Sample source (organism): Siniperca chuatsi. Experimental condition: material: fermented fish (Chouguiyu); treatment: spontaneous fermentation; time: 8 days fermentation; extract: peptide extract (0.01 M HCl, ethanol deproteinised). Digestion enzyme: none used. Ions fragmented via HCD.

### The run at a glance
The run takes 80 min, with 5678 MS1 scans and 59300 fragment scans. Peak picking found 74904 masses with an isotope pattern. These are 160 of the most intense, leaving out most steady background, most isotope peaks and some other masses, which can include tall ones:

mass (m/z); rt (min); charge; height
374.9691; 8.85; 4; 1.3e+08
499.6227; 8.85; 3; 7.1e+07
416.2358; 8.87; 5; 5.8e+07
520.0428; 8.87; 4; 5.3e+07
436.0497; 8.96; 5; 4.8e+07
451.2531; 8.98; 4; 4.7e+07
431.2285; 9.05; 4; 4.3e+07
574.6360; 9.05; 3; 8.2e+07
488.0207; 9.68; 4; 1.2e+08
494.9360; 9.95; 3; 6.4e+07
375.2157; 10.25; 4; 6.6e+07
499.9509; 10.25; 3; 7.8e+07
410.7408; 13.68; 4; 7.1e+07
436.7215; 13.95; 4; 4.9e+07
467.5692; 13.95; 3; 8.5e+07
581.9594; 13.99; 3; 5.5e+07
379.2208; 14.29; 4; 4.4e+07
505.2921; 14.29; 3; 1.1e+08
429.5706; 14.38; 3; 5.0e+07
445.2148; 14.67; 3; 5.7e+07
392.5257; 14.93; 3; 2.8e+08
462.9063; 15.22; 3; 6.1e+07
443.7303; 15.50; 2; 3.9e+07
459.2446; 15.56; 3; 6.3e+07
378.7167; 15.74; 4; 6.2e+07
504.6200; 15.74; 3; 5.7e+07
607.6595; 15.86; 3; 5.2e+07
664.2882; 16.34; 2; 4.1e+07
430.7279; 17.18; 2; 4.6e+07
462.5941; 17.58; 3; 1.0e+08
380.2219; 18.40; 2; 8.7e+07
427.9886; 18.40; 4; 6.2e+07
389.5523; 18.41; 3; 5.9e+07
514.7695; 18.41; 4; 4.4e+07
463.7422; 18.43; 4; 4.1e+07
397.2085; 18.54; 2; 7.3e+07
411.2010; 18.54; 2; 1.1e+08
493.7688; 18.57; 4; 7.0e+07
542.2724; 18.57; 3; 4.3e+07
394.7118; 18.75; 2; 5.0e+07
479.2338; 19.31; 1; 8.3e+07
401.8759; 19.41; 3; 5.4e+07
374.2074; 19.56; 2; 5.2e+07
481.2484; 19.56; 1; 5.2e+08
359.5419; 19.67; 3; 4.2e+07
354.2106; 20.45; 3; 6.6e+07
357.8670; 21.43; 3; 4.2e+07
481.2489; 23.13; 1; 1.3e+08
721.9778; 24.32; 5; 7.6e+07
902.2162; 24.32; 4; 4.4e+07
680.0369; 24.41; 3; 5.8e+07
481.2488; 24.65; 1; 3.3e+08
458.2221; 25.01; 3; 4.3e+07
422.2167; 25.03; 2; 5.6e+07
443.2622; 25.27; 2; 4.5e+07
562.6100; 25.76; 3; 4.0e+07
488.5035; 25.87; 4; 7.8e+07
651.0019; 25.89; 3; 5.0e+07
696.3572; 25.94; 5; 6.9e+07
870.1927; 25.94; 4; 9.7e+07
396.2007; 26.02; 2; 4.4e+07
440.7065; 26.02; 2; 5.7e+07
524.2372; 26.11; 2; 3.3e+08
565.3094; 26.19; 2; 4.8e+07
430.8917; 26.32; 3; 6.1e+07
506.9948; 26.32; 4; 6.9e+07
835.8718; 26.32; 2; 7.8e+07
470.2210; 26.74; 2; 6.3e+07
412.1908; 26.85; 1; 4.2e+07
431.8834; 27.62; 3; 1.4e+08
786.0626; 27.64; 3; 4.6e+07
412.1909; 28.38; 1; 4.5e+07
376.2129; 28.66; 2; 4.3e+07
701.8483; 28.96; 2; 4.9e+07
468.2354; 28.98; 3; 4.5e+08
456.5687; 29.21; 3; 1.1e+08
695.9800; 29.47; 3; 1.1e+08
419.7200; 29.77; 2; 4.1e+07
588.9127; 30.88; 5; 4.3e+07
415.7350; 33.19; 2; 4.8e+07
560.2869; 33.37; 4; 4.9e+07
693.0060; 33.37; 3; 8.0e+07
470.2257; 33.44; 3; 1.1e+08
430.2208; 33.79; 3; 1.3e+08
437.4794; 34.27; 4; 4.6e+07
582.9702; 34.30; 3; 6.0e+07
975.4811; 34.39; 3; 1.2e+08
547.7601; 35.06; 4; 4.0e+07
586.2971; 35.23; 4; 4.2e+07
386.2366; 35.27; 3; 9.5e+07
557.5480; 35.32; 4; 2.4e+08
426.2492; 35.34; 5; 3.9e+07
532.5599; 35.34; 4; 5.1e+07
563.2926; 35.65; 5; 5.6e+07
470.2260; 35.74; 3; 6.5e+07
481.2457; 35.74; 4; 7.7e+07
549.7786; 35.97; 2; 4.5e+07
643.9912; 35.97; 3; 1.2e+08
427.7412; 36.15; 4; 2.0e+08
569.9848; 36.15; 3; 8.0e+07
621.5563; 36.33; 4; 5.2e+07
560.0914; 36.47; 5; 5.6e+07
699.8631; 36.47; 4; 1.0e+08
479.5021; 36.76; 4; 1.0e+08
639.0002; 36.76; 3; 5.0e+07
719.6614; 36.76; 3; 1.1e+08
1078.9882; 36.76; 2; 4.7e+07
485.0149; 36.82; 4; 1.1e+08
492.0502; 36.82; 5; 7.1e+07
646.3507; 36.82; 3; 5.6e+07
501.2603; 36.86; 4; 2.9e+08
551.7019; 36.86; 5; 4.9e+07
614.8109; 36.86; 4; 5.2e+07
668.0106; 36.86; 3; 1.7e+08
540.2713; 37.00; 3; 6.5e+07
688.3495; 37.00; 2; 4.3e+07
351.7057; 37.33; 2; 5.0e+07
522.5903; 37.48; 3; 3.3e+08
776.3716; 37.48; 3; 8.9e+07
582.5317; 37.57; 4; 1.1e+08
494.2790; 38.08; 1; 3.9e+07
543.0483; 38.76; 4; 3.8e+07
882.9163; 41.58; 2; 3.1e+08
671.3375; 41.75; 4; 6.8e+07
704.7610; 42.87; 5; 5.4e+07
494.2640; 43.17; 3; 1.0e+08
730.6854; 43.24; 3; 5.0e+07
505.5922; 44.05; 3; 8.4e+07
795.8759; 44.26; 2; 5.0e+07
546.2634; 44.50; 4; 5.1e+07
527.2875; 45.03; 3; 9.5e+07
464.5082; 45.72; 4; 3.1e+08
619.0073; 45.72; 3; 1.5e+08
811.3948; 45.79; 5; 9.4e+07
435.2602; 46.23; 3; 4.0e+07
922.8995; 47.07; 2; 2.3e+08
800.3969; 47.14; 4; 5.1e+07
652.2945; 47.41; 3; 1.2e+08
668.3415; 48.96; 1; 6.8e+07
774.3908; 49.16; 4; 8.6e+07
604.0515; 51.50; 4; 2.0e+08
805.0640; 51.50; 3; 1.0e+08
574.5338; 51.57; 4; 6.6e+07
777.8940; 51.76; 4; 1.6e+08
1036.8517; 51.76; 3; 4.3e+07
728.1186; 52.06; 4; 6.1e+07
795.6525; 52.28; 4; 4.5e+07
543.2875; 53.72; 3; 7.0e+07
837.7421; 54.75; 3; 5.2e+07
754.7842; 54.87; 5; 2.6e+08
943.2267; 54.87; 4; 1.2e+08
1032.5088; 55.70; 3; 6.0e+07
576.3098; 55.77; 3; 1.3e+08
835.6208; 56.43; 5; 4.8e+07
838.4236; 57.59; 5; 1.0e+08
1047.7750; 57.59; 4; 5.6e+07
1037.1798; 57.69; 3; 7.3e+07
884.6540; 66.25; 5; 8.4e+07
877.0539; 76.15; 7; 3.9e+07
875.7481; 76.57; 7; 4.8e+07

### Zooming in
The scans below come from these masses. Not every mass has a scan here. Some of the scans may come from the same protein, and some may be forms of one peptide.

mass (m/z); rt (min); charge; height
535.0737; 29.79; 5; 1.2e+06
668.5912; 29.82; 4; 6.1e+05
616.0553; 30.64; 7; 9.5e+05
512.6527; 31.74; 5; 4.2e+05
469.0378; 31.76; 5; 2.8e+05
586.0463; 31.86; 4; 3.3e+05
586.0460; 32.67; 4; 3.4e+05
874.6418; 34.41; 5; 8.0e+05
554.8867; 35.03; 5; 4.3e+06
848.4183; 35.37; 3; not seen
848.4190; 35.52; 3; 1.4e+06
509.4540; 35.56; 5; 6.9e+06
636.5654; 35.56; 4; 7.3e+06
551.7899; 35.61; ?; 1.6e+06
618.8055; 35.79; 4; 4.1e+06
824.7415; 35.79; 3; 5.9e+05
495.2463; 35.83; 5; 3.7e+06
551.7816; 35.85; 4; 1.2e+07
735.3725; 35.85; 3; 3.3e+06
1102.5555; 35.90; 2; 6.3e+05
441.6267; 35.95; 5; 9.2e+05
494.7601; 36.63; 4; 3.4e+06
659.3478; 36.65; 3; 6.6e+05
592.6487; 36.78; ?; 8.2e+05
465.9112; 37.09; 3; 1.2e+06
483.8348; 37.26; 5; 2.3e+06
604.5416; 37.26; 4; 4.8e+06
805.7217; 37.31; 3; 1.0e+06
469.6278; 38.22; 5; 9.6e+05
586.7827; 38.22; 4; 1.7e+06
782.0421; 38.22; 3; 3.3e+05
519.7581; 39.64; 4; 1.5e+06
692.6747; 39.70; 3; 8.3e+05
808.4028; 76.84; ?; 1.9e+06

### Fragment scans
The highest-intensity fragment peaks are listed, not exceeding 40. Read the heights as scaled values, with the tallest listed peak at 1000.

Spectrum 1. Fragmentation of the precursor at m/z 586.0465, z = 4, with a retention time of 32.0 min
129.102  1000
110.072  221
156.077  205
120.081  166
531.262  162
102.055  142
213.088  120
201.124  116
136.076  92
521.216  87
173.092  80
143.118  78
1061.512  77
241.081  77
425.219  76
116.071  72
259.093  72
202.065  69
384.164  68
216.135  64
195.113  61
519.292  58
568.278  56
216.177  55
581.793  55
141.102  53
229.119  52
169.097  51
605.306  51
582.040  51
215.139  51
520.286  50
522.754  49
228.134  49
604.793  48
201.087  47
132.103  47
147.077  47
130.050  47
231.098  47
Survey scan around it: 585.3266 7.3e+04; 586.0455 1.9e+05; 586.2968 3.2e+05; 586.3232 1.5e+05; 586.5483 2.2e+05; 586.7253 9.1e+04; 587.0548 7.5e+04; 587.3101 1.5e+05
First choice: KLNYKVEEEFPDLSKHNNH - 0.90
From: creatine kinase (C7ASM1, Siniperca chuatsi)
Identified fragments:
mz,ion
156.077,y1
384.164,y3
521.216,y4
425.219,y7++
1061.512,y9
531.262,y9++
604.793,y10++
519.292,b4
581.793,precursor-NH3++++
102.055,immonium E
110.072,immonium H
120.081,immonium F
136.076,immonium Y
582.040,precursor-NH3++++ iso1

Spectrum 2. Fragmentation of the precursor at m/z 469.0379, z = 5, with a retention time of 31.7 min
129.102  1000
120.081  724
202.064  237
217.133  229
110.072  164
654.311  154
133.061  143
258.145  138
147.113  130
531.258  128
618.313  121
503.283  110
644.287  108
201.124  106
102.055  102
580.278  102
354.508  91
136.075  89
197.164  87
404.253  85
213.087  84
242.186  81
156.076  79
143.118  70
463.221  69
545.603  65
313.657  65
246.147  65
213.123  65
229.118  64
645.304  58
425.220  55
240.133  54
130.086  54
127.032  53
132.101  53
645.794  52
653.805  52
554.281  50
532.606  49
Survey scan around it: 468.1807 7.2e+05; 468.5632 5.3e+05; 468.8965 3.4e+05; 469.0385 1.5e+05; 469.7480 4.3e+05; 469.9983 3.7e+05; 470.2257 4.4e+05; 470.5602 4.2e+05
Same neutral mass as scan 1, in a different charge state and at about the same time. Recurring here: scan 1's y1, y7++ and y9++.
First choice: KLNYKVEEEFPDLSKHNNH - 0.60; alternatively something else - 0.40
From: creatine kinase (C7ASM1, Siniperca chuatsi), if the peptide is right
Identified fragments:
mz,ion
156.076,y1
425.220,y7++
531.258,y9++
354.508,y9+++
242.186,b2
102.055,immonium E
110.072,immonium H
120.081,immonium F
136.075,immonium Y

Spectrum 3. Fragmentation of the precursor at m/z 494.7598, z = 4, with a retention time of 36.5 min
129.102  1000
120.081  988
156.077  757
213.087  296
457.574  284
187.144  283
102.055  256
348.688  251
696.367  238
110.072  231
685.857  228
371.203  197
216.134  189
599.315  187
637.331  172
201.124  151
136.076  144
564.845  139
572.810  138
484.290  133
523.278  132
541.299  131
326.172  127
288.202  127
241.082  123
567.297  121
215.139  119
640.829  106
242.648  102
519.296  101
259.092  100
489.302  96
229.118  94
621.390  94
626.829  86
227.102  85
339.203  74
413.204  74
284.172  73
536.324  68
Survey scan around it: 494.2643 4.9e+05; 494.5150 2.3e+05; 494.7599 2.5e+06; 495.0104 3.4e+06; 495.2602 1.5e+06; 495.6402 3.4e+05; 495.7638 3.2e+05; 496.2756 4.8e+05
Against scan 1, this peptide measures about 365.15 Da lighter. The peaks in common include scan 1's b4 and y1. Moved by the same mass, divided by the ion's charge: that scan's y7++ to 242.648 (y4++ here), y9 to 696.367 (y6 here), y9++ to 348.688 (y6++ here).
First choice: KLNYKVEEEFPDLSKH - 0.99
From: creatine kinase (C7ASM1, Siniperca chuatsi)
Identified fragments:
mz,ion
156.077,y1
284.172,y2
371.203,y3
484.290,y4
242.648,y4++
599.315,y5
696.367,y6
348.688,y6++
519.296,b4
567.297,b9++
640.829,b10++
339.203,b3-NH3
201.124,internal-LS
213.087,internal-PD
216.134,internal-SK
229.118,internal-VE
241.082,internal-EE-H2O
259.092,internal-EE
326.172,internal-PDL
413.204,internal-PDLS
541.299,internal-PDLSK
102.055,immonium E
110.072,immonium H
120.081,immonium F
136.076,immonium Y

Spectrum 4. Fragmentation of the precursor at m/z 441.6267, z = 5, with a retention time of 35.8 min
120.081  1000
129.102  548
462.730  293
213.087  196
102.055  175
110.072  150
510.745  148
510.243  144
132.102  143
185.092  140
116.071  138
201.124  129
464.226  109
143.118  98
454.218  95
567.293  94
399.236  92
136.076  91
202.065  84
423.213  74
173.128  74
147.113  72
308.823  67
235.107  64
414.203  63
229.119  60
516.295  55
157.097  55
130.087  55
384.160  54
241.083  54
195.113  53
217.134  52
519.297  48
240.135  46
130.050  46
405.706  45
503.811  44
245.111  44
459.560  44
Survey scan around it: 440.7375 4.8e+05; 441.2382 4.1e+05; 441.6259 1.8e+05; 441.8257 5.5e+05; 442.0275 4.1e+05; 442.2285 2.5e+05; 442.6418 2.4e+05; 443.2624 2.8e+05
Compared with scan 1, the neutral mass is about 137.06 Da lighter. The peaks in common include scan 1's b4. Shifted by that mass, divided by the ion's charge: that scan's y4 to 384.160 (y3 here), y9++ to 462.730 (y8++ here).
First choice: KLNYKVEEEFPDLSKHNN - 0.90
From: creatine kinase (C7ASM1, Siniperca chuatsi)
Identified fragments:
mz,ion
384.160,y3
414.203,y7++
462.730,y8++
308.823,y8+++
519.297,b4
567.293,b9++
454.218,y8-NH3++
102.055,immonium E
110.072,immonium H
120.081,immonium F
136.076,immonium Y

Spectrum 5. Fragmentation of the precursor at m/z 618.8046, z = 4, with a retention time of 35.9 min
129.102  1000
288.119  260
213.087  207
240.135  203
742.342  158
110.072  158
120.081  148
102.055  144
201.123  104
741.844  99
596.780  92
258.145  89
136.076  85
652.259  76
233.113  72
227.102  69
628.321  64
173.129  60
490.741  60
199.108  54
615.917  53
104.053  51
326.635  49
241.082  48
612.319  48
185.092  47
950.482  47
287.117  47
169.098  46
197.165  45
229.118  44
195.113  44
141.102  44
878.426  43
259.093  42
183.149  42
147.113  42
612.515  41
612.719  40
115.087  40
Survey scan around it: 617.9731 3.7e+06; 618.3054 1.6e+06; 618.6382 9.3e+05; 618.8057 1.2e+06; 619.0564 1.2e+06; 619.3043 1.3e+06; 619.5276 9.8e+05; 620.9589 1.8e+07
Relative to scan 1, the neutral mass is about 131.03 Da heavier. Shifted by that mass, divided by the ion's charge: that scan's y1 to 287.117 (y2 here), y4 to 652.259 (y5 here), y7++ to 490.741 (y8++ here), y9++ to 596.780 (y10++ here).
First choice: KLNYKVEEEFPDLSKHNNHM - 0.60; alternatively something else - 0.40
From: creatine kinase (C7ASM1, Siniperca chuatsi), if the peptide is right
Identified fragments:
mz,ion
287.117,y2
652.259,y5
326.635,y5++
490.741,y8++
596.780,y10++
102.055,immonium E
104.053,immonium M
110.072,immonium H
120.081,immonium F
136.076,immonium Y

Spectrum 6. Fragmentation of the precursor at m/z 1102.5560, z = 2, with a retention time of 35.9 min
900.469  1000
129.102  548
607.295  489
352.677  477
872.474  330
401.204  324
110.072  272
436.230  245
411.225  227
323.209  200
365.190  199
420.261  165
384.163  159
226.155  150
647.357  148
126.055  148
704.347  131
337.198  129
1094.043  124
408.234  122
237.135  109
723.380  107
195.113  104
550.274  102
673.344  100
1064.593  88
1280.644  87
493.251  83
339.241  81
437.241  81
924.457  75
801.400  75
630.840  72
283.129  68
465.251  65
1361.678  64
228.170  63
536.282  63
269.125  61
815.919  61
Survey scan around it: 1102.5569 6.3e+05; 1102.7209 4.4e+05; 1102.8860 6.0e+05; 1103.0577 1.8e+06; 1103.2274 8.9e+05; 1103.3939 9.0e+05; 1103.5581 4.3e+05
First choice: KLNYKVEEEFPDLSKHNN - 0.60; alternatively something else - 0.40
From: creatine kinase (C7ASM1, Siniperca chuatsi), if the peptide is right
Identified fragments:
mz,ion
384.163,y3
924.457,y8
1280.644,b10
1094.043,precursor-NH3++
110.072,immonium H

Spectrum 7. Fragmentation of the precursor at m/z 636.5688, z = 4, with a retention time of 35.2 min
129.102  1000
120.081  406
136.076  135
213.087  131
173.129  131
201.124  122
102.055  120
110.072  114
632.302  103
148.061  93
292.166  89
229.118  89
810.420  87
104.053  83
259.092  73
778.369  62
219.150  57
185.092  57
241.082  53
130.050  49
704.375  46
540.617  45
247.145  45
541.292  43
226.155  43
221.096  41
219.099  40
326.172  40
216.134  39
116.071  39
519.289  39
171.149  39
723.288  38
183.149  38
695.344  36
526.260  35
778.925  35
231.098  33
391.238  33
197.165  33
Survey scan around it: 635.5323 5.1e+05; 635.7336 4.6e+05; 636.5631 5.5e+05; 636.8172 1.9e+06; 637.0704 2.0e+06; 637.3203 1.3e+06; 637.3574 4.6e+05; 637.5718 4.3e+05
Against scan 1, the neutral mass is about 202.09 Da heavier. Recurring here: scan 1's b4. Moved by the same mass, divided by the ion's charge: that scan's y7++ to 526.260 (y9++ here), y9++ to 632.302 (y11++ here).
First choice: KLNYKVEEEFPDLSKHNNHMA - 0.90
From: creatine kinase (C7ASM1, Siniperca chuatsi)
Identified fragments:
mz,ion
221.096,y2
723.288,y6
526.260,y9++
632.302,y11++
519.289,b4
326.172,internal-PDL
102.055,immonium E
104.053,immonium M
110.072,immonium H
120.081,immonium F
136.076,immonium Y

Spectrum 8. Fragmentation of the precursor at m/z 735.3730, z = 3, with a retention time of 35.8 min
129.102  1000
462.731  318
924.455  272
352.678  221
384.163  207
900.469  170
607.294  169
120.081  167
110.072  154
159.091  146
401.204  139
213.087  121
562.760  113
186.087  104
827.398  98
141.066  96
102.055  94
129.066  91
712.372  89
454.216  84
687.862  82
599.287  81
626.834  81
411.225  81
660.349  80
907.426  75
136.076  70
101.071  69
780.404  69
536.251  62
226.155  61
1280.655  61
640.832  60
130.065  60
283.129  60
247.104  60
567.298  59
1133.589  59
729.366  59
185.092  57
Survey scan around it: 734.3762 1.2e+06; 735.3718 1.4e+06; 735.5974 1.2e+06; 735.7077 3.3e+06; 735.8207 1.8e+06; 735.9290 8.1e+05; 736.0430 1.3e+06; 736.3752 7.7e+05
Same neutral mass as scan 4, in a different charge state and at about the same time. Shared peaks include scan 4's b9++, y3 and y8++.
First choice: KLNYKVEEEFPDLSKHNN - 0.90
From: creatine kinase (C7ASM1, Siniperca chuatsi)
Identified fragments:
mz,ion
247.104,y2
384.163,y3
599.287,y5
712.372,y6
827.398,y7
924.455,y8
462.731,y8++
1133.589,b9
567.298,b9++
1280.655,b10
640.832,b10++
907.426,y8-NH3
454.216,y8-NH3++
729.366,precursor-H2O+++
102.055,immonium E
110.072,immonium H
120.081,immonium F
136.076,immonium Y

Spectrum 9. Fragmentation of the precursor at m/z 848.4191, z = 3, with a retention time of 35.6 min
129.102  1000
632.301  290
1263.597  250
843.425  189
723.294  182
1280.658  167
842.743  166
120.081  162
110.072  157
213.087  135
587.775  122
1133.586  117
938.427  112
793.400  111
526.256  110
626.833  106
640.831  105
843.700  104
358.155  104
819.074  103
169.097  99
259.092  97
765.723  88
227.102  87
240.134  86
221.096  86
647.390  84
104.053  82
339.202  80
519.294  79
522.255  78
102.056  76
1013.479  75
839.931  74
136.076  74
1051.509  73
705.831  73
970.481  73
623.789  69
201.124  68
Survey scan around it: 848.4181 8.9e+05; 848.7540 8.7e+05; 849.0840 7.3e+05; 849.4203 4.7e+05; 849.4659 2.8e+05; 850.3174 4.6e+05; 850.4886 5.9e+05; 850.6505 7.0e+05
Same neutral mass as scan 7, at another charge and at about the same time. Recurring here: that scan's b4, y2, y6, y9++ and y11++.
First choice: KLNYKVEEEFPDLSKHNNHMA - 0.90
From: creatine kinase (C7ASM1, Siniperca chuatsi)
Identified fragments:
mz,ion
221.096,y2
358.155,y3
723.294,y6
938.427,y8
1051.509,y9
526.256,y9++
1263.597,y11
632.301,y11++
705.831,y12++
519.294,b4
647.390,b5
1133.586,b9
1280.658,b10
640.831,b10++
623.789,y11-NH3++
339.202,b3-NH3
842.743,precursor-NH3+++
201.124,internal-LS
213.087,internal-PD
259.092,internal-EE
102.056,immonium E
104.053,immonium M
110.072,immonium H
120.081,immonium F
136.076,immonium Y

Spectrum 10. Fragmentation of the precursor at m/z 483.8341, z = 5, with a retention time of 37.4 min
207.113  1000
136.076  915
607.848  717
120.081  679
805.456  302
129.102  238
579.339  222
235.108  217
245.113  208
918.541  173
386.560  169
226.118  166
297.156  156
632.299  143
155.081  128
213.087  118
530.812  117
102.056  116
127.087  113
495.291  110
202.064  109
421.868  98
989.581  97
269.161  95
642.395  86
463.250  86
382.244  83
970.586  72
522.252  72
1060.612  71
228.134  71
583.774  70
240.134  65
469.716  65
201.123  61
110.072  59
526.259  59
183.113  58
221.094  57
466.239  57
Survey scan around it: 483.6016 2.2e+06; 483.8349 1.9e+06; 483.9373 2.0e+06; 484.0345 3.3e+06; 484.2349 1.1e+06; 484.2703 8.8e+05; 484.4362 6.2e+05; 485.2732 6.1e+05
Compared with scan 9, the neutral mass is about 128.10 Da lighter. Recurring here: that scan's y2, y9++ and y11++.
First choice: LNYKVEEEFPDLSKHNNHMA - 0.90
From: creatine kinase (C7ASM1, Siniperca chuatsi)
Identified fragments:
mz,ion
221.094,y2
469.716,y8++
526.259,y9++
583.774,y10++
632.299,y11++
421.868,y11+++
228.134,b2
102.056,immonium E
110.072,immonium H
120.081,immonium F
136.076,immonium Y

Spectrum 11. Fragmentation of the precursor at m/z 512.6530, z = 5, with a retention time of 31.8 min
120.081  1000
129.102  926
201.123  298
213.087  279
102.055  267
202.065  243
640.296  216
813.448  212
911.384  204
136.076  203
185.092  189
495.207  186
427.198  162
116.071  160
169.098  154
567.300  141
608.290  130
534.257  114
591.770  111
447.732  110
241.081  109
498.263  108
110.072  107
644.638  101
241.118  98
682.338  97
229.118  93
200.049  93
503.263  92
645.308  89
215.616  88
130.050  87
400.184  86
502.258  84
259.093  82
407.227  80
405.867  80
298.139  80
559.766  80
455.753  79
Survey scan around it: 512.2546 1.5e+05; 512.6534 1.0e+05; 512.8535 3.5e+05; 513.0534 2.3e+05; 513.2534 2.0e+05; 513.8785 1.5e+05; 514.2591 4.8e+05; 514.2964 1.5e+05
Compared with scan 4, the neutral mass is about 355.13 Da heavier. Recurring here: that scan's b9++. Shifted by that mass, divided by the ion's charge: scan 4's y7++ to 591.770 (y10++ here), y8++ to 640.296 (y11++ here), y8+++ to 427.198 (y11+++ here).
First choice: KLNYKVEEEFPDLSKHNNHM(ox)A - 0.60; alternatively something else - 0.40
From: creatine kinase (C7ASM1, Siniperca chuatsi), if the peptide is right
Identified fragments:
mz,ion
534.257,y9++
591.770,y10++
640.296,y11++
427.198,y11+++
567.300,b9++
502.258,y9-CH4SO++
559.766,y10-CH4SO++
102.055,immonium E
110.072,immonium H
120.081,immonium F
136.076,immonium Y

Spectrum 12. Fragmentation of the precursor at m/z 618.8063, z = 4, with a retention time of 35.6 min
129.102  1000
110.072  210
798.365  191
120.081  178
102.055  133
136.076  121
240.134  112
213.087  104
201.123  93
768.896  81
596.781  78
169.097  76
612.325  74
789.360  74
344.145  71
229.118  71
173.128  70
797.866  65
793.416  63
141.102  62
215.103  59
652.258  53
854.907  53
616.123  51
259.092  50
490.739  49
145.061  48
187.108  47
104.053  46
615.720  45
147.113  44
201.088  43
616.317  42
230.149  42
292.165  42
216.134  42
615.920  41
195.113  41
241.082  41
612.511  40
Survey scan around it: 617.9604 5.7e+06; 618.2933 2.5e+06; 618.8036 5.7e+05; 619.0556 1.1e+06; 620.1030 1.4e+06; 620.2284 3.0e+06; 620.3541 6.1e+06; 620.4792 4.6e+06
Compared with scan 9, this peptide measures about 71.04 Da lighter. Moved by the same mass, divided by the ion's charge: that scan's y6 to 652.258 (y5 here), y9++ to 490.739 (y8++ here), y11++ to 596.781 (y10++ here).
First choice: KLNYKVEEEFPDLSKHNNHM - 0.60; alternatively something else - 0.40
From: creatine kinase (C7ASM1, Siniperca chuatsi), if the peptide is right
Identified fragments:
mz,ion
652.258,y5
490.739,y8++
596.781,y10++
102.055,immonium E
104.053,immonium M
110.072,immonium H
120.081,immonium F
136.076,immonium Y

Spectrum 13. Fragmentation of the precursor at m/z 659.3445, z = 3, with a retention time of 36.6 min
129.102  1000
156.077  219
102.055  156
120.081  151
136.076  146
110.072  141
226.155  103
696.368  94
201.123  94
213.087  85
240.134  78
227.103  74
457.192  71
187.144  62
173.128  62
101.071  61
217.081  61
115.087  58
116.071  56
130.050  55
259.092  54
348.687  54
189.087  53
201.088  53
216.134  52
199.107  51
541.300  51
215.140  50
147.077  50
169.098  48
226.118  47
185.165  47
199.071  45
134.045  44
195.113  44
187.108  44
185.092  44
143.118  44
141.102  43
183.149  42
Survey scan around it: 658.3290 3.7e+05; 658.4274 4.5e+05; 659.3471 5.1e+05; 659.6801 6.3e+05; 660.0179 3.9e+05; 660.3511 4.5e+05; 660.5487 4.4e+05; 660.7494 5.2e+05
The same neutral mass as scan 3, in a different charge state and at about the same time. Shared peaks include that scan's y1, y6 and y6++.
First choice: KLNYKVEEEFPDLSKH - 0.60; alternatively something else - 0.40
From: creatine kinase (C7ASM1, Siniperca chuatsi), if the peptide is right
Identified fragments:
mz,ion
156.077,y1
696.368,y6
348.687,y6++
541.300,internal-PDLSK
102.055,immonium E
110.072,immonium H
120.081,immonium F
136.076,immonium Y

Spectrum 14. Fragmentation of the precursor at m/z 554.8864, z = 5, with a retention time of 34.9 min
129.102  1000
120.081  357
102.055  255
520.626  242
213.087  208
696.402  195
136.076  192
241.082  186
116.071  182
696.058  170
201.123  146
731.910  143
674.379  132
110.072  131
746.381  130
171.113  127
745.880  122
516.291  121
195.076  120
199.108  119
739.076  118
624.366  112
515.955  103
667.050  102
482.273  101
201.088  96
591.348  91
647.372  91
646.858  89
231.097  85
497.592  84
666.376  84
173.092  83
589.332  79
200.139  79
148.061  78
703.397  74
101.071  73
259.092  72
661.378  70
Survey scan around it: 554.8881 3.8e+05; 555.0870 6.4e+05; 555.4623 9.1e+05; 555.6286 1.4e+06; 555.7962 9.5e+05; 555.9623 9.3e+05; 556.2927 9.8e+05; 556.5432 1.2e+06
First choice: KLNYKVEEEFPDLSKHNNHMAKV - 0.60; alternatively something else - 0.40
From: creatine kinase (C7ASM1, Siniperca chuatsi), if the peptide is right
Identified fragments:
mz,ion
745.880,y13++
497.592,y13+++
102.055,immonium E
110.072,immonium H
120.081,immonium F
136.076,immonium Y
746.381,y13++ iso1

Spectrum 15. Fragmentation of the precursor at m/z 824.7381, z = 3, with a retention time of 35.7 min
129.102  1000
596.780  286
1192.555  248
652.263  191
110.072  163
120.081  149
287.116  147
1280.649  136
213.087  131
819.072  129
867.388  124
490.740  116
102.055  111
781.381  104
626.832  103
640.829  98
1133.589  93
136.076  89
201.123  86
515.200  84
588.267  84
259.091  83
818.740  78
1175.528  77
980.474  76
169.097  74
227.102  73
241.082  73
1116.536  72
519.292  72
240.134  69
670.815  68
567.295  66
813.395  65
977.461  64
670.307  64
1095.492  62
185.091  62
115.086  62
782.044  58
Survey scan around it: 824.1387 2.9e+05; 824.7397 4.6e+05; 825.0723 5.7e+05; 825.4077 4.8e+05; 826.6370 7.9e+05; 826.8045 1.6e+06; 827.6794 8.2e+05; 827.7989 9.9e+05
Relative to scan 9, the neutral mass is about 71.04 Da lighter. Shared peaks include scan 9's b4, b9, b10 and b10++. Moved by the same mass, divided by the ion's charge: that scan's y3 to 287.116 (y2 here), y6 to 652.263 (y5 here), y8 to 867.388 (y7 here), y9 to 980.474 (y8 here), y9++ to 490.740 (y8++ here).
First choice: KLNYKVEEEFPDLSKHNNHM - 0.90
From: creatine kinase (C7ASM1, Siniperca chuatsi)
Identified fragments:
mz,ion
287.116,y2
515.200,y4
652.263,y5
867.388,y7
980.474,y8
490.740,y8++
1095.492,y9
1192.555,y10
596.780,y10++
670.307,y11++
977.461,y16++
782.044,y19+++
519.292,b4
1133.589,b9
567.295,b9++
1280.649,b10
640.829,b10++
1175.528,y10-NH3
588.267,y10-NH3++
818.740,precursor-H2O+++
185.091,internal-PD-CO
201.123,internal-LS
213.087,internal-PD
241.082,internal-EE-H2O
259.091,internal-EE
102.055,immonium E
110.072,immonium H
120.081,immonium F
136.076,immonium Y
819.072,precursor-H2O+++ iso1

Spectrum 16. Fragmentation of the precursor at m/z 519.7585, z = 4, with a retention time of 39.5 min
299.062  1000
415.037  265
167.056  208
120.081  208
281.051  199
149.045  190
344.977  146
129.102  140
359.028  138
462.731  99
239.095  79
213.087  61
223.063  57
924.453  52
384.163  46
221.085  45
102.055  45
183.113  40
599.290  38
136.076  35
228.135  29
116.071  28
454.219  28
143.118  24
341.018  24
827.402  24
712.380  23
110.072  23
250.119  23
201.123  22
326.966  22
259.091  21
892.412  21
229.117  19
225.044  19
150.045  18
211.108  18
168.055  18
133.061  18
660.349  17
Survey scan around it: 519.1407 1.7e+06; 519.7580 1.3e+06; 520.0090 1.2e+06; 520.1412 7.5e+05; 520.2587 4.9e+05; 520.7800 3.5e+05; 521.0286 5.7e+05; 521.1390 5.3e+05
Against scan 8, the neutral mass is about 128.09 Da lighter. Recurring here: scan 8's y3, y5, y6, y7, y8 and y8++.
First choice: LNYKVEEEFPDLSKHNN - 0.90
From: creatine kinase (C7ASM1, Siniperca chuatsi)
Identified fragments:
mz,ion
133.061,y1
384.163,y3
599.290,y5
712.380,y6
827.402,y7
924.453,y8
462.731,y8++
228.135,b2
454.219,y8-NH3++
211.108,b2-NH3
102.055,immonium E
110.072,immonium H
120.081,immonium F
136.076,immonium Y

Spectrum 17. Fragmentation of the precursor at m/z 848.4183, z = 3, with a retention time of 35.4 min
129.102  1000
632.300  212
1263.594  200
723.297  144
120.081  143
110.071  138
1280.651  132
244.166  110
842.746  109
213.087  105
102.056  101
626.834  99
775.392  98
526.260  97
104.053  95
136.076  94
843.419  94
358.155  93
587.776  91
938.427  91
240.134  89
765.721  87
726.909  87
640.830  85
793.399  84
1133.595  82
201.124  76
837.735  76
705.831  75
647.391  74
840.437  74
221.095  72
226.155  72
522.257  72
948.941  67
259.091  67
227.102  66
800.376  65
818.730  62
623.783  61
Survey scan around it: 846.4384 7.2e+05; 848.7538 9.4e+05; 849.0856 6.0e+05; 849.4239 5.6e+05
Same precursor as scan 9 and at about the same time. Shared peaks include scan 9's y2, y3, y6, y8, y9++, y11, y11++ and y12++.
First choice: KLNYKVEEEFPDLSKHNNHMA - 0.90
From: creatine kinase (C7ASM1, Siniperca chuatsi)
Identified fragments:
mz,ion
221.095,y2
358.155,y3
723.297,y6
938.427,y8
526.260,y9++
1263.594,y11
632.300,y11++
705.831,y12++
948.941,y16++
647.391,b5
1133.595,b9
1280.651,b10
640.830,b10++
623.783,y11-NH3++
842.746,precursor-NH3+++
201.124,internal-LS
213.087,internal-PD
259.091,internal-EE
102.056,immonium E
104.053,immonium M
110.071,immonium H
120.081,immonium F
136.076,immonium Y

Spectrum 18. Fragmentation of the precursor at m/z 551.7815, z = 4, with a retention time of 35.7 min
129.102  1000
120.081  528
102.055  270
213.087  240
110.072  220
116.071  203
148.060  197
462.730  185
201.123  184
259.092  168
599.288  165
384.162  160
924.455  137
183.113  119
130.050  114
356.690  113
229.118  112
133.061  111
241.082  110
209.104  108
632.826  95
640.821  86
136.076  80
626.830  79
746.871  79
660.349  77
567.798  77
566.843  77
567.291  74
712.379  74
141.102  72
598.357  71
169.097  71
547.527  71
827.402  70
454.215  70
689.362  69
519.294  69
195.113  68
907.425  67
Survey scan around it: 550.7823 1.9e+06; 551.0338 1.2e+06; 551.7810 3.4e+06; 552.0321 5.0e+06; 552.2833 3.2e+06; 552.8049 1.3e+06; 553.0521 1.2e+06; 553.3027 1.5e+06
Same neutral mass as scan 4, in a different charge state and at about the same time. Recurring here: scan 4's b4, b9++, y3 and y8++.
First choice: KLNYKVEEEFPDLSKHNN - 0.90
From: creatine kinase (C7ASM1, Siniperca chuatsi)
Identified fragments:
mz,ion
133.061,y1
384.162,y3
599.288,y5
712.379,y6
356.690,y6++
827.402,y7
924.455,y8
462.730,y8++
519.294,b4
567.291,b9++
640.821,b10++
689.362,b11++
746.871,b12++
907.425,y8-NH3
454.215,y8-NH3++
547.527,precursor-NH3++++
183.113,internal-LS-H2O
201.123,internal-LS
213.087,internal-PD
229.118,internal-VE
241.082,internal-EE-H2O
259.092,internal-EE
102.055,immonium E
110.072,immonium H
120.081,immonium F
136.076,immonium Y

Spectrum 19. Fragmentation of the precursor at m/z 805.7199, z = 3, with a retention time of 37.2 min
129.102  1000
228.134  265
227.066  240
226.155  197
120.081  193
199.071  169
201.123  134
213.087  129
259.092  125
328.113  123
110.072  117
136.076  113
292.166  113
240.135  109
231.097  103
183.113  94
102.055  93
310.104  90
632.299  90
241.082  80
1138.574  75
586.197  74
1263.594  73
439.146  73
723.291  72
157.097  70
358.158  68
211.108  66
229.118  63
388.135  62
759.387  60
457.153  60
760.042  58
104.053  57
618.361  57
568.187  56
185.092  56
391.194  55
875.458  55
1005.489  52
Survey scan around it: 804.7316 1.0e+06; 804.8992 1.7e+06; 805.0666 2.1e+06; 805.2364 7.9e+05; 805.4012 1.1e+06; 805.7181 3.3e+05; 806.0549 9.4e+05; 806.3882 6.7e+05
Relative to scan 17, the neutral mass is about 128.10 Da lighter. The peaks in common include that scan's y3, y6, y11 and y11++. Shifted by that mass: that scan's b9 to 1005.489 (b8 here).
First choice: LNYKVEEEFPDLSKHNNHMA - 0.90
From: creatine kinase (C7ASM1, Siniperca chuatsi)
Identified fragments:
mz,ion
358.158,y3
723.291,y6
1263.594,y11
632.299,y11++
228.134,b2
391.194,b3
618.361,b5
1005.489,b8
211.108,b2-NH3
388.135,internal-EEE
102.055,immonium E
104.053,immonium M
110.072,immonium H
120.081,immonium F
136.076,immonium Y

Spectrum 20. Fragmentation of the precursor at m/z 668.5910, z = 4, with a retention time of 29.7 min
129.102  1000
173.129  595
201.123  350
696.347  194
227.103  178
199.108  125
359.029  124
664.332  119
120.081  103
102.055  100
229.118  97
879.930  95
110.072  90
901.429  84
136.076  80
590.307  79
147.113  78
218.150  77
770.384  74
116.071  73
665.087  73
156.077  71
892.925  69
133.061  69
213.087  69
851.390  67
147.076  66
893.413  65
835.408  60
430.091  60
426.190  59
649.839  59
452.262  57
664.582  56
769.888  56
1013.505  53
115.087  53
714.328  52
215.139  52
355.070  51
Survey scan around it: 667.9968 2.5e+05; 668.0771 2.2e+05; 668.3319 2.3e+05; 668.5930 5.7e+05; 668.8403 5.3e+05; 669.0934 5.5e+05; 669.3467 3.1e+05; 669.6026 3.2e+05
Compared with scan 7, this peptide measures about 128.09 Da heavier. Moved by the same mass, divided by the ion's charge: that scan's y6 to 851.390 (y7 here), y9++ to 590.307 (y10++ here), y11++ to 696.347 (y12++ here).
First choice: KLNYKVEEEFPDLSKHNNHMAK - 0.90
From: creatine kinase (C7ASM1, Siniperca chuatsi)
Identified fragments:
mz,ion
147.113,y1
218.150,y2
714.328,y6
851.390,y7
590.307,y10++
696.347,y12++
769.888,y13++
129.102,y1-H2O
201.123,y2-NH3
664.332,precursor-NH3++++
102.055,immonium E
110.072,immonium H
120.081,immonium F
136.076,immonium Y
664.582,precursor-NH3++++ iso1
770.384,y13++ iso1

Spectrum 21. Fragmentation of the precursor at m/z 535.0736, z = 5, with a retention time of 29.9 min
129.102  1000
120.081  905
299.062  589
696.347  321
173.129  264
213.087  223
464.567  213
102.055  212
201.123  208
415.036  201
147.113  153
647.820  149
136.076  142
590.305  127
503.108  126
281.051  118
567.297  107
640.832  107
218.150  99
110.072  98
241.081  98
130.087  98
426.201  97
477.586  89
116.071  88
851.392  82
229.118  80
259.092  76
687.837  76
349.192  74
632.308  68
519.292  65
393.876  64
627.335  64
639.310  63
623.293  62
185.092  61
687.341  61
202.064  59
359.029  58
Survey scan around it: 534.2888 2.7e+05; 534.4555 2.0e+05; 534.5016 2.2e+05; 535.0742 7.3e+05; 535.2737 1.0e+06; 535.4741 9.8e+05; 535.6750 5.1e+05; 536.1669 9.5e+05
The same neutral mass as scan 20, at another charge and at about the same time. Shared peaks include that scan's y1, y2, y7, y10++ and y12++.
First choice: KLNYKVEEEFPDLSKHNNHMAK - 0.90
From: creatine kinase (C7ASM1, Siniperca chuatsi)
Identified fragments:
mz,ion
147.113,y1
218.150,y2
349.192,y3
851.392,y7
426.201,y7++
590.305,y10++
393.876,y10+++
647.820,y11++
696.347,y12++
464.567,y12+++
519.292,b4
567.297,b9++
640.832,b10++
129.102,y1-H2O
130.087,y1-NH3
201.123,y2-NH3
639.310,y11-NH3++
687.341,y12-H2O++
687.837,y12-NH3++
185.092,internal-PD-CO
213.087,internal-PD
229.118,internal-VE
241.081,internal-EE-H2O
259.092,internal-EE
102.055,immonium E
110.072,immonium H
120.081,immonium F
136.076,immonium Y

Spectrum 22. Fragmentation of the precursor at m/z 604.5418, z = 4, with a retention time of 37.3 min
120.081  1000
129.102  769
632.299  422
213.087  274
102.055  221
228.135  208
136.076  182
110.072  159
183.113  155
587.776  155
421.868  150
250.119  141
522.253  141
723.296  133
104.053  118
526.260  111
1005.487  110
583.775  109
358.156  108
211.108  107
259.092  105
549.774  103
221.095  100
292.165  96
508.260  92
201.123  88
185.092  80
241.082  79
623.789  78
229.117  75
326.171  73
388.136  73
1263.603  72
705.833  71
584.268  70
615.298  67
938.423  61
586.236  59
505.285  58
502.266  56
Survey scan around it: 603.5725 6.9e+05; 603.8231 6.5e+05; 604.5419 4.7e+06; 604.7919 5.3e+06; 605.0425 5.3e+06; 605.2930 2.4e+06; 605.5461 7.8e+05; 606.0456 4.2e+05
Same neutral mass as scan 19, in a different charge state and at about the same time. Recurring here: scan 19's b2, b8, y3, y6, y11 and y11++.
First choice: LNYKVEEEFPDLSKHNNHMA - 0.99
From: creatine kinase (C7ASM1, Siniperca chuatsi)
Identified fragments:
mz,ion
221.095,y2
358.156,y3
586.236,y5
723.296,y6
938.423,y8
526.260,y9++
583.775,y10++
1263.603,y11
632.299,y11++
421.868,y11+++
705.833,y12++
228.135,b2
1005.487,b8
623.789,y11-NH3++
211.108,b2-NH3
502.266,b4-NH3
183.113,internal-LS-H2O
185.092,internal-PD-CO
201.123,internal-LS
213.087,internal-PD
229.117,internal-VE
241.082,internal-EE-H2O
259.092,internal-EE
292.165,internal-YK
326.171,internal-PDL
388.136,internal-EEE
102.055,immonium E
104.053,immonium M
110.072,immonium H
120.081,immonium F
136.076,immonium Y

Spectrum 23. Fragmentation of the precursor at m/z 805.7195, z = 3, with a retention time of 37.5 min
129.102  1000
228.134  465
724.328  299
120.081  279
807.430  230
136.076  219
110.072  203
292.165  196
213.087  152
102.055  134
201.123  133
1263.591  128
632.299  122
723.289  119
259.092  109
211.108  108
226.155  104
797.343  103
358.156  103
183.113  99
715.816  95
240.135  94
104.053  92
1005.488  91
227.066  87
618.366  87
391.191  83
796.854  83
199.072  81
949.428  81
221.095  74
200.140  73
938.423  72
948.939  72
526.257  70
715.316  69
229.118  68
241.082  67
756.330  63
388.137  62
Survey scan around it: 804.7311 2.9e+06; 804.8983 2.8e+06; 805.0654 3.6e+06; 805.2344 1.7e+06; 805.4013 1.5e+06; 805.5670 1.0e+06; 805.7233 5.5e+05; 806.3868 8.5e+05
The same precursor as scan 19 and at about the same time. The peaks in common include scan 19's b2, b3, b5, b8, y3, y6, y11 and y11++.
First choice: LNYKVEEEFPDLSKHNNHMA - 0.99
From: creatine kinase (C7ASM1, Siniperca chuatsi)
Identified fragments:
mz,ion
221.095,y2
358.156,y3
723.289,y6
938.423,y8
526.257,y9++
1263.591,y11
632.299,y11++
948.939,y16++
228.134,b2
391.191,b3
618.366,b5
1005.488,b8
211.108,b2-NH3
200.140,a2
183.113,internal-LS-H2O
201.123,internal-LS
213.087,internal-PD
229.118,internal-VE
241.082,internal-EE-H2O
259.092,internal-EE
292.165,internal-YK
388.137,internal-EEE
102.055,immonium E
104.053,immonium M
110.072,immonium H
120.081,immonium F
136.076,immonium Y

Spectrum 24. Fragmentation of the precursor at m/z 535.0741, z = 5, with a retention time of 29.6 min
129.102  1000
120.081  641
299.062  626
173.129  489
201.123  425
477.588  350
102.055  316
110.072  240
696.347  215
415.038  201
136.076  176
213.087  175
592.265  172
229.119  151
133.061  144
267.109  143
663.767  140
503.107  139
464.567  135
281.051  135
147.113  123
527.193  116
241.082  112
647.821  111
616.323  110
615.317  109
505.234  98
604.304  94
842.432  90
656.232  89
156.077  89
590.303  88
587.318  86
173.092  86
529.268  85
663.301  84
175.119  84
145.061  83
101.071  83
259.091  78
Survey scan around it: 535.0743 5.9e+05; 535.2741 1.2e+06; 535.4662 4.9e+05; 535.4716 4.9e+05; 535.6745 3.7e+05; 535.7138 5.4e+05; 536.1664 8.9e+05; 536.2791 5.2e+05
The same neutral mass as scan 20, at another charge and at about the same time. The peaks in common include that scan's y1, y10++ and y12++.
First choice: KLNYKVEEEFPDLSKHNNHMAK - 0.60; alternatively something else - 0.40
From: creatine kinase (C7ASM1, Siniperca chuatsi), if the peptide is right
Identified fragments:
mz,ion
147.113,y1
590.303,y10++
647.821,y11++
696.347,y12++
464.567,y12+++
129.102,y1-H2O
201.123,y2-NH3
102.055,immonium E
110.072,immonium H
120.081,immonium F
136.076,immonium Y

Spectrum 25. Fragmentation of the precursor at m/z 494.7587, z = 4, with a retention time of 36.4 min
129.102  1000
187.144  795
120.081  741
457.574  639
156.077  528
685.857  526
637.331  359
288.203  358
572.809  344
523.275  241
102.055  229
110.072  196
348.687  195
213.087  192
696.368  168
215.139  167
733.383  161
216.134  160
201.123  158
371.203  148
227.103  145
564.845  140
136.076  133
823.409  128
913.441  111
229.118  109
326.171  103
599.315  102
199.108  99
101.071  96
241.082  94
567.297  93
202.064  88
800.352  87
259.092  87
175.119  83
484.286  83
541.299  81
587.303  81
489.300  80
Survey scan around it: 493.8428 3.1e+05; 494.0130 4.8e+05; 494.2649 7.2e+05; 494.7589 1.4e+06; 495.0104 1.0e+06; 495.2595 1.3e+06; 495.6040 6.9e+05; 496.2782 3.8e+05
Same precursor as scan 3 and at about the same time. The peaks in common include that scan's b9++, y1, y3, y4, y5, y6 and y6++.
First choice: KLNYKVEEEFPDLSKH - 0.90
From: creatine kinase (C7ASM1, Siniperca chuatsi)
Identified fragments:
mz,ion
156.077,y1
371.203,y3
484.286,y4
599.315,y5
696.368,y6
348.687,y6++
567.297,b9++
326.171,internal-PDL
541.299,internal-PDLSK
102.055,immonium E
110.072,immonium H
120.081,immonium F
136.076,immonium Y

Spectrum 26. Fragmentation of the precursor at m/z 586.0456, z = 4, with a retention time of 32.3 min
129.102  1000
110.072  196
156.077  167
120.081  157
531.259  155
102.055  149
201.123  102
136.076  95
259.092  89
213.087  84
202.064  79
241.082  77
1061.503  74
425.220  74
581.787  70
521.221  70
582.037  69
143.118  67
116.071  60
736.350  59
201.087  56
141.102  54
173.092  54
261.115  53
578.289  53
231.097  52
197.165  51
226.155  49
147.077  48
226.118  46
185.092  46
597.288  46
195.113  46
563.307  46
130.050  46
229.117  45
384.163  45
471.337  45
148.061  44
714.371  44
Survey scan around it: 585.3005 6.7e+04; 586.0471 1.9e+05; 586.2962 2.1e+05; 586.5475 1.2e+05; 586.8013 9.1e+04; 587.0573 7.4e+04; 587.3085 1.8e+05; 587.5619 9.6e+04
The same precursor as scan 1 and at about the same time. Recurring here: scan 1's y1, y3, y4, y7++, y9 and y9++.
First choice: KLNYKVEEEFPDLSKHNNH - 0.90
From: creatine kinase (C7ASM1, Siniperca chuatsi)
Identified fragments:
mz,ion
156.077,y1
384.163,y3
521.221,y4
261.115,y4++
736.350,y6
425.220,y7++
1061.503,y9
531.259,y9++
581.787,precursor-NH3++++
102.055,immonium E
110.072,immonium H
120.081,immonium F
136.076,immonium Y
582.037,precursor-NH3++++ iso1

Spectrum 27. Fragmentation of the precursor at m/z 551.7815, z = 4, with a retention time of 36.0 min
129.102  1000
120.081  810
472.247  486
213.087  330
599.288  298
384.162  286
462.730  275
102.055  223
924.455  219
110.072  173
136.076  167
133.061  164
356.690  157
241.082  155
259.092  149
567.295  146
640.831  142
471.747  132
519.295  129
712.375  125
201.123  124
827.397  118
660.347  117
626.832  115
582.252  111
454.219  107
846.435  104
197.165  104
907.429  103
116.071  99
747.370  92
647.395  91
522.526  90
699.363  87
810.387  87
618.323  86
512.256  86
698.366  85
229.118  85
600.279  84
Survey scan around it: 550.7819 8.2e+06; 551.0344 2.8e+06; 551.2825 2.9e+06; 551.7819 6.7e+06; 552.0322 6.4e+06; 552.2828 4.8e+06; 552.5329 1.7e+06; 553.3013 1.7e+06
The same precursor as scan 18 and at about the same time. The peaks in common include that scan's y1, y3, y5, y6, y6++, y7, y8 and y8++.
First choice: KLNYKVEEEFPDLSKHNN - 0.99
From: creatine kinase (C7ASM1, Siniperca chuatsi)
Identified fragments:
mz,ion
133.061,y1
384.162,y3
512.256,y4
599.288,y5
712.375,y6
356.690,y6++
827.397,y7
924.455,y8
462.730,y8++
519.295,b4
647.395,b5
567.295,b9++
640.831,b10++
907.429,y8-NH3
454.219,y8-NH3++
201.123,internal-LS
213.087,internal-PD
229.118,internal-VE
241.082,internal-EE-H2O
259.092,internal-EE
102.055,immonium E
110.072,immonium H
120.081,immonium F
136.076,immonium Y

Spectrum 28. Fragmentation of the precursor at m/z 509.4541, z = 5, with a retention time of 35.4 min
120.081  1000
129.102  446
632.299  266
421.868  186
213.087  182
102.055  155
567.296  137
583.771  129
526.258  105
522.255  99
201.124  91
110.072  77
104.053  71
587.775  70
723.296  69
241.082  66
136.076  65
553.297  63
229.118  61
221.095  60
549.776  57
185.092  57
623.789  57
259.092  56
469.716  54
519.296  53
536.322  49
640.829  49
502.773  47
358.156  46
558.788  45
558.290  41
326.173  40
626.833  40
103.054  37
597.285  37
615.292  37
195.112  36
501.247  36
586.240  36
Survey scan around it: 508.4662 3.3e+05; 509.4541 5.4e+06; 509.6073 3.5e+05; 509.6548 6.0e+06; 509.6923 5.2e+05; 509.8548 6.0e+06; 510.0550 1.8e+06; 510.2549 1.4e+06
Same neutral mass as scan 17, in a different charge state and at about the same time. The peaks in common include scan 17's b10++, y2, y3, y6, y9++ and y11++.
First choice: KLNYKVEEEFPDLSKHNNHMA - 0.99
From: creatine kinase (C7ASM1, Siniperca chuatsi)
Identified fragments:
mz,ion
221.095,y2
358.156,y3
586.240,y5
723.296,y6
469.716,y8++
526.258,y9++
583.771,y10++
632.299,y11++
421.868,y11+++
519.296,b4
502.773,b8++
567.296,b9++
640.829,b10++
623.789,y11-NH3++
558.290,b9-H2O++
558.788,b9-NH3++
185.092,internal-PD-CO
201.124,internal-LS
213.087,internal-PD
229.118,internal-VE
241.082,internal-EE-H2O
259.092,internal-EE
326.173,internal-PDL
102.055,immonium E
104.053,immonium M
110.072,immonium H
120.081,immonium F
136.076,immonium Y

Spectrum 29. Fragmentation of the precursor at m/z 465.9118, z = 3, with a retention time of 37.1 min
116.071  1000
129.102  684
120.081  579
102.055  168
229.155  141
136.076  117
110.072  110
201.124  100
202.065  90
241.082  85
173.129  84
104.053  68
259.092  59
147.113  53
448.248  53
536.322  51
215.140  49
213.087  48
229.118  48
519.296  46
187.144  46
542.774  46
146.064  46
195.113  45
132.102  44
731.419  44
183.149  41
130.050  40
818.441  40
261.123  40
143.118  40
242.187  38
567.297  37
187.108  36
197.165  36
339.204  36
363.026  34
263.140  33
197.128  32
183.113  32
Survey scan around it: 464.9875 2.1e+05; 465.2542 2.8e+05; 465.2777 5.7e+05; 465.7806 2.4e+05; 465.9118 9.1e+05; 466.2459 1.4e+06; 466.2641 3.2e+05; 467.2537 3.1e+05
Relative to scan 3, the neutral mass is about 580.30 Da lighter. Recurring here: scan 3's b4 and b9++. Moved by the same mass: scan 3's y6 to 116.071 (y1 here).
First choice: KLNYKVEEEFP - 0.90
From: creatine kinase (C7ASM1, Siniperca chuatsi)
Identified fragments:
mz,ion
116.071,y1
263.140,y2
242.187,b2
519.296,b4
567.297,b9++
339.204,b3-NH3
201.124,internal-VE-CO
229.118,internal-VE
241.082,internal-EE-H2O
259.092,internal-EE
102.055,immonium E
120.081,immonium F
136.076,immonium Y

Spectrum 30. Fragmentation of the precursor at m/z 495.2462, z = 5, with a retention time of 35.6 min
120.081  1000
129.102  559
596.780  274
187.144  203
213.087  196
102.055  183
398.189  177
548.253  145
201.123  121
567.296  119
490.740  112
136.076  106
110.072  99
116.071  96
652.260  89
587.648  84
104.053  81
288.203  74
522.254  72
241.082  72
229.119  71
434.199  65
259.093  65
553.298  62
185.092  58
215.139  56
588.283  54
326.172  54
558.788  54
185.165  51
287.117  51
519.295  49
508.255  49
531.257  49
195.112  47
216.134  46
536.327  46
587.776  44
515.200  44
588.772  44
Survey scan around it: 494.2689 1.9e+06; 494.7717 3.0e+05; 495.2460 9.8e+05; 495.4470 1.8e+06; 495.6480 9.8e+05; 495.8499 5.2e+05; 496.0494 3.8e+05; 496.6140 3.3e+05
The same neutral mass as scan 15, at another charge and at about the same time. Shared peaks include scan 15's b4, b9++, y2, y4, y5, y8++ and y10++.
First choice: KLNYKVEEEFPDLSKHNNHM - 0.90
From: creatine kinase (C7ASM1, Siniperca chuatsi)
Identified fragments:
mz,ion
287.117,y2
515.200,y4
652.260,y5
434.199,y7++
490.740,y8++
548.253,y9++
596.780,y10++
398.189,y10+++
519.295,b4
567.296,b9++
587.776,y10-H2O++
558.788,b9-NH3++
185.092,internal-PD-CO
201.123,internal-LS
213.087,internal-PD
216.134,internal-SK
229.119,internal-VE
241.082,internal-EE-H2O
259.093,internal-EE
326.172,internal-PDL
102.055,immonium E
104.053,immonium M
110.072,immonium H
120.081,immonium F
136.076,immonium Y
588.283,y10-H2O++ iso1

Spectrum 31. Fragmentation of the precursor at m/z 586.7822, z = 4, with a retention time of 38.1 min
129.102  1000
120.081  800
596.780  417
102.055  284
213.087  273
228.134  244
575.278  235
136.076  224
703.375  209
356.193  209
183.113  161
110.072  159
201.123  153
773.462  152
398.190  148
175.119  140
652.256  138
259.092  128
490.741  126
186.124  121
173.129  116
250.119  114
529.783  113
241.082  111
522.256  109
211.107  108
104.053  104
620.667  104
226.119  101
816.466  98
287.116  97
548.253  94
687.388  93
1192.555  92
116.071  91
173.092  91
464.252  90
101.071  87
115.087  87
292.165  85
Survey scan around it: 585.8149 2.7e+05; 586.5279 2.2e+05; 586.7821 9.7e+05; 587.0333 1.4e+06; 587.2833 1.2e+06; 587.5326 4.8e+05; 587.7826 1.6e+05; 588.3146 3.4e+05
Relative to scan 10, the neutral mass is about 71.03 Da lighter. The peaks in common include that scan's b2. Moved by the same mass, divided by the ion's charge: scan 10's y9++ to 490.741 (y8++ here), y10++ to 548.253 (y9++ here), y11++ to 596.780 (y10++ here), y11+++ to 398.190 (y10+++ here).
First choice: LNYKVEEEFPDLSKHNNHM - 0.90
From: creatine kinase (C7ASM1, Siniperca chuatsi)
Identified fragments:
mz,ion
287.116,y2
652.256,y5
490.741,y8++
548.253,y9++
1192.555,y10
596.780,y10++
398.190,y10+++
228.134,b2
211.107,b2-NH3
102.055,immonium E
104.053,immonium M
110.072,immonium H
120.081,immonium F
136.076,immonium Y

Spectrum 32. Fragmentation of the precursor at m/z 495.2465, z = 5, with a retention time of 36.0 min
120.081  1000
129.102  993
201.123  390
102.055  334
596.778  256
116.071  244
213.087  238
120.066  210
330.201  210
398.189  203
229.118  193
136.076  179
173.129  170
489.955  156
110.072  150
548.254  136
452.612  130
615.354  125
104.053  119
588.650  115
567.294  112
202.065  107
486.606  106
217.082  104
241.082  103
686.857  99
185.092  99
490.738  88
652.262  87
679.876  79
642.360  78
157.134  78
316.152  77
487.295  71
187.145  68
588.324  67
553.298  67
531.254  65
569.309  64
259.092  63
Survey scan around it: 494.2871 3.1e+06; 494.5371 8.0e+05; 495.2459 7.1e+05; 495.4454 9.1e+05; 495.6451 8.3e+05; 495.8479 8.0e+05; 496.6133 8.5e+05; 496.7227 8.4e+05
The same precursor as scan 30 and at about the same time. The peaks in common include that scan's b9++, y5, y8++, y9++, y10++ and y10+++.
First choice: KLNYKVEEEFPDLSKHNNHM - 0.90
From: creatine kinase (C7ASM1, Siniperca chuatsi)
Identified fragments:
mz,ion
652.262,y5
490.738,y8++
548.254,y9++
596.778,y10++
398.189,y10+++
567.294,b9++
316.152,internal-DLS
102.055,immonium E
104.053,immonium M
110.072,immonium H
120.081,immonium F
136.076,immonium Y

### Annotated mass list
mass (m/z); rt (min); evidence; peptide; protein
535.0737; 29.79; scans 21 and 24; KLNYKVEEEFPDLSKHNNHMAK; creatine kinase (C7ASM1)
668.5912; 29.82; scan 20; KLNYKVEEEFPDLSKHNNHMAK; creatine kinase (C7ASM1)
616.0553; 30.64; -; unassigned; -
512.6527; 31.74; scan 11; KLNYKVEEEFPDLSKHNNHM(ox)A (uncertain); creatine kinase (C7ASM1), if the peptide is right
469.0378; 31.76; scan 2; KLNYKVEEEFPDLSKHNNH (uncertain); creatine kinase (C7ASM1), if the peptide is right
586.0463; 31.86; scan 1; KLNYKVEEEFPDLSKHNNH; creatine kinase (C7ASM1)
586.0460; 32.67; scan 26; KLNYKVEEEFPDLSKHNNH; creatine kinase (C7ASM1)
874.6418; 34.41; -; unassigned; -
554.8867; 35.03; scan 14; KLNYKVEEEFPDLSKHNNHMAKV (uncertain); creatine kinase (C7ASM1), if the peptide is right
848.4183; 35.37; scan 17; KLNYKVEEEFPDLSKHNNHMA; creatine kinase (C7ASM1)
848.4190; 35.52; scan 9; KLNYKVEEEFPDLSKHNNHMA; creatine kinase (C7ASM1)
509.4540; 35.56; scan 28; KLNYKVEEEFPDLSKHNNHMA; creatine kinase (C7ASM1)
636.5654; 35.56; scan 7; KLNYKVEEEFPDLSKHNNHMA; creatine kinase (C7ASM1)
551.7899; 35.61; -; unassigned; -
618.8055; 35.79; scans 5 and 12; KLNYKVEEEFPDLSKHNNHM (uncertain); creatine kinase (C7ASM1), if the peptide is right
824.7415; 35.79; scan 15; KLNYKVEEEFPDLSKHNNHM; creatine kinase (C7ASM1)
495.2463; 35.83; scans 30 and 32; KLNYKVEEEFPDLSKHNNHM; creatine kinase (C7ASM1)
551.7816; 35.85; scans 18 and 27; KLNYKVEEEFPDLSKHNN; creatine kinase (C7ASM1)
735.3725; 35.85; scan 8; KLNYKVEEEFPDLSKHNN; creatine kinase (C7ASM1)
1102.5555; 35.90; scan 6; KLNYKVEEEFPDLSKHNN (uncertain); creatine kinase (C7ASM1), if the peptide is right
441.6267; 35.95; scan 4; KLNYKVEEEFPDLSKHNN; creatine kinase (C7ASM1)
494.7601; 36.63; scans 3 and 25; KLNYKVEEEFPDLSKH; creatine kinase (C7ASM1)
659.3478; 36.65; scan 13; KLNYKVEEEFPDLSKH (uncertain); creatine kinase (C7ASM1), if the peptide is right
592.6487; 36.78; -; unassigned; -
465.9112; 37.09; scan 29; KLNYKVEEEFP; creatine kinase (C7ASM1)
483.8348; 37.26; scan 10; LNYKVEEEFPDLSKHNNHMA; creatine kinase (C7ASM1)
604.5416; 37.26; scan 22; LNYKVEEEFPDLSKHNNHMA; creatine kinase (C7ASM1)
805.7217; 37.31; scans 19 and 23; LNYKVEEEFPDLSKHNNHMA; creatine kinase (C7ASM1)
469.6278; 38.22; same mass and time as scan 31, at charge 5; LNYKVEEEFPDLSKHNNHM; creatine kinase (C7ASM1)
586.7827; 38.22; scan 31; LNYKVEEEFPDLSKHNNHM; creatine kinase (C7ASM1)
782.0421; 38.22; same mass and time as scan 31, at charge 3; LNYKVEEEFPDLSKHNNHM; creatine kinase (C7ASM1)
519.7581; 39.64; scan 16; LNYKVEEEFPDLSKHNN; creatine kinase (C7ASM1)
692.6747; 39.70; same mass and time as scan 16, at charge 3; LNYKVEEEFPDLSKHNN; creatine kinase (C7ASM1)
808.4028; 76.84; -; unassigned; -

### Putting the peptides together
- Scans 1, 3, 4, 7, 8, 9, 10, 15, 16, 17, 18, 19, 20, 21, 22, 23, 25, 26, 27, 28, 29, 30, 31 and 32: 10 peptides of creatine kinase (C7ASM1, Siniperca chuatsi). These scans cover residues 11-32 of its 381 residues. Scans 2, 5, 6, 11, 12, 13, 14 and 24 may belong here too.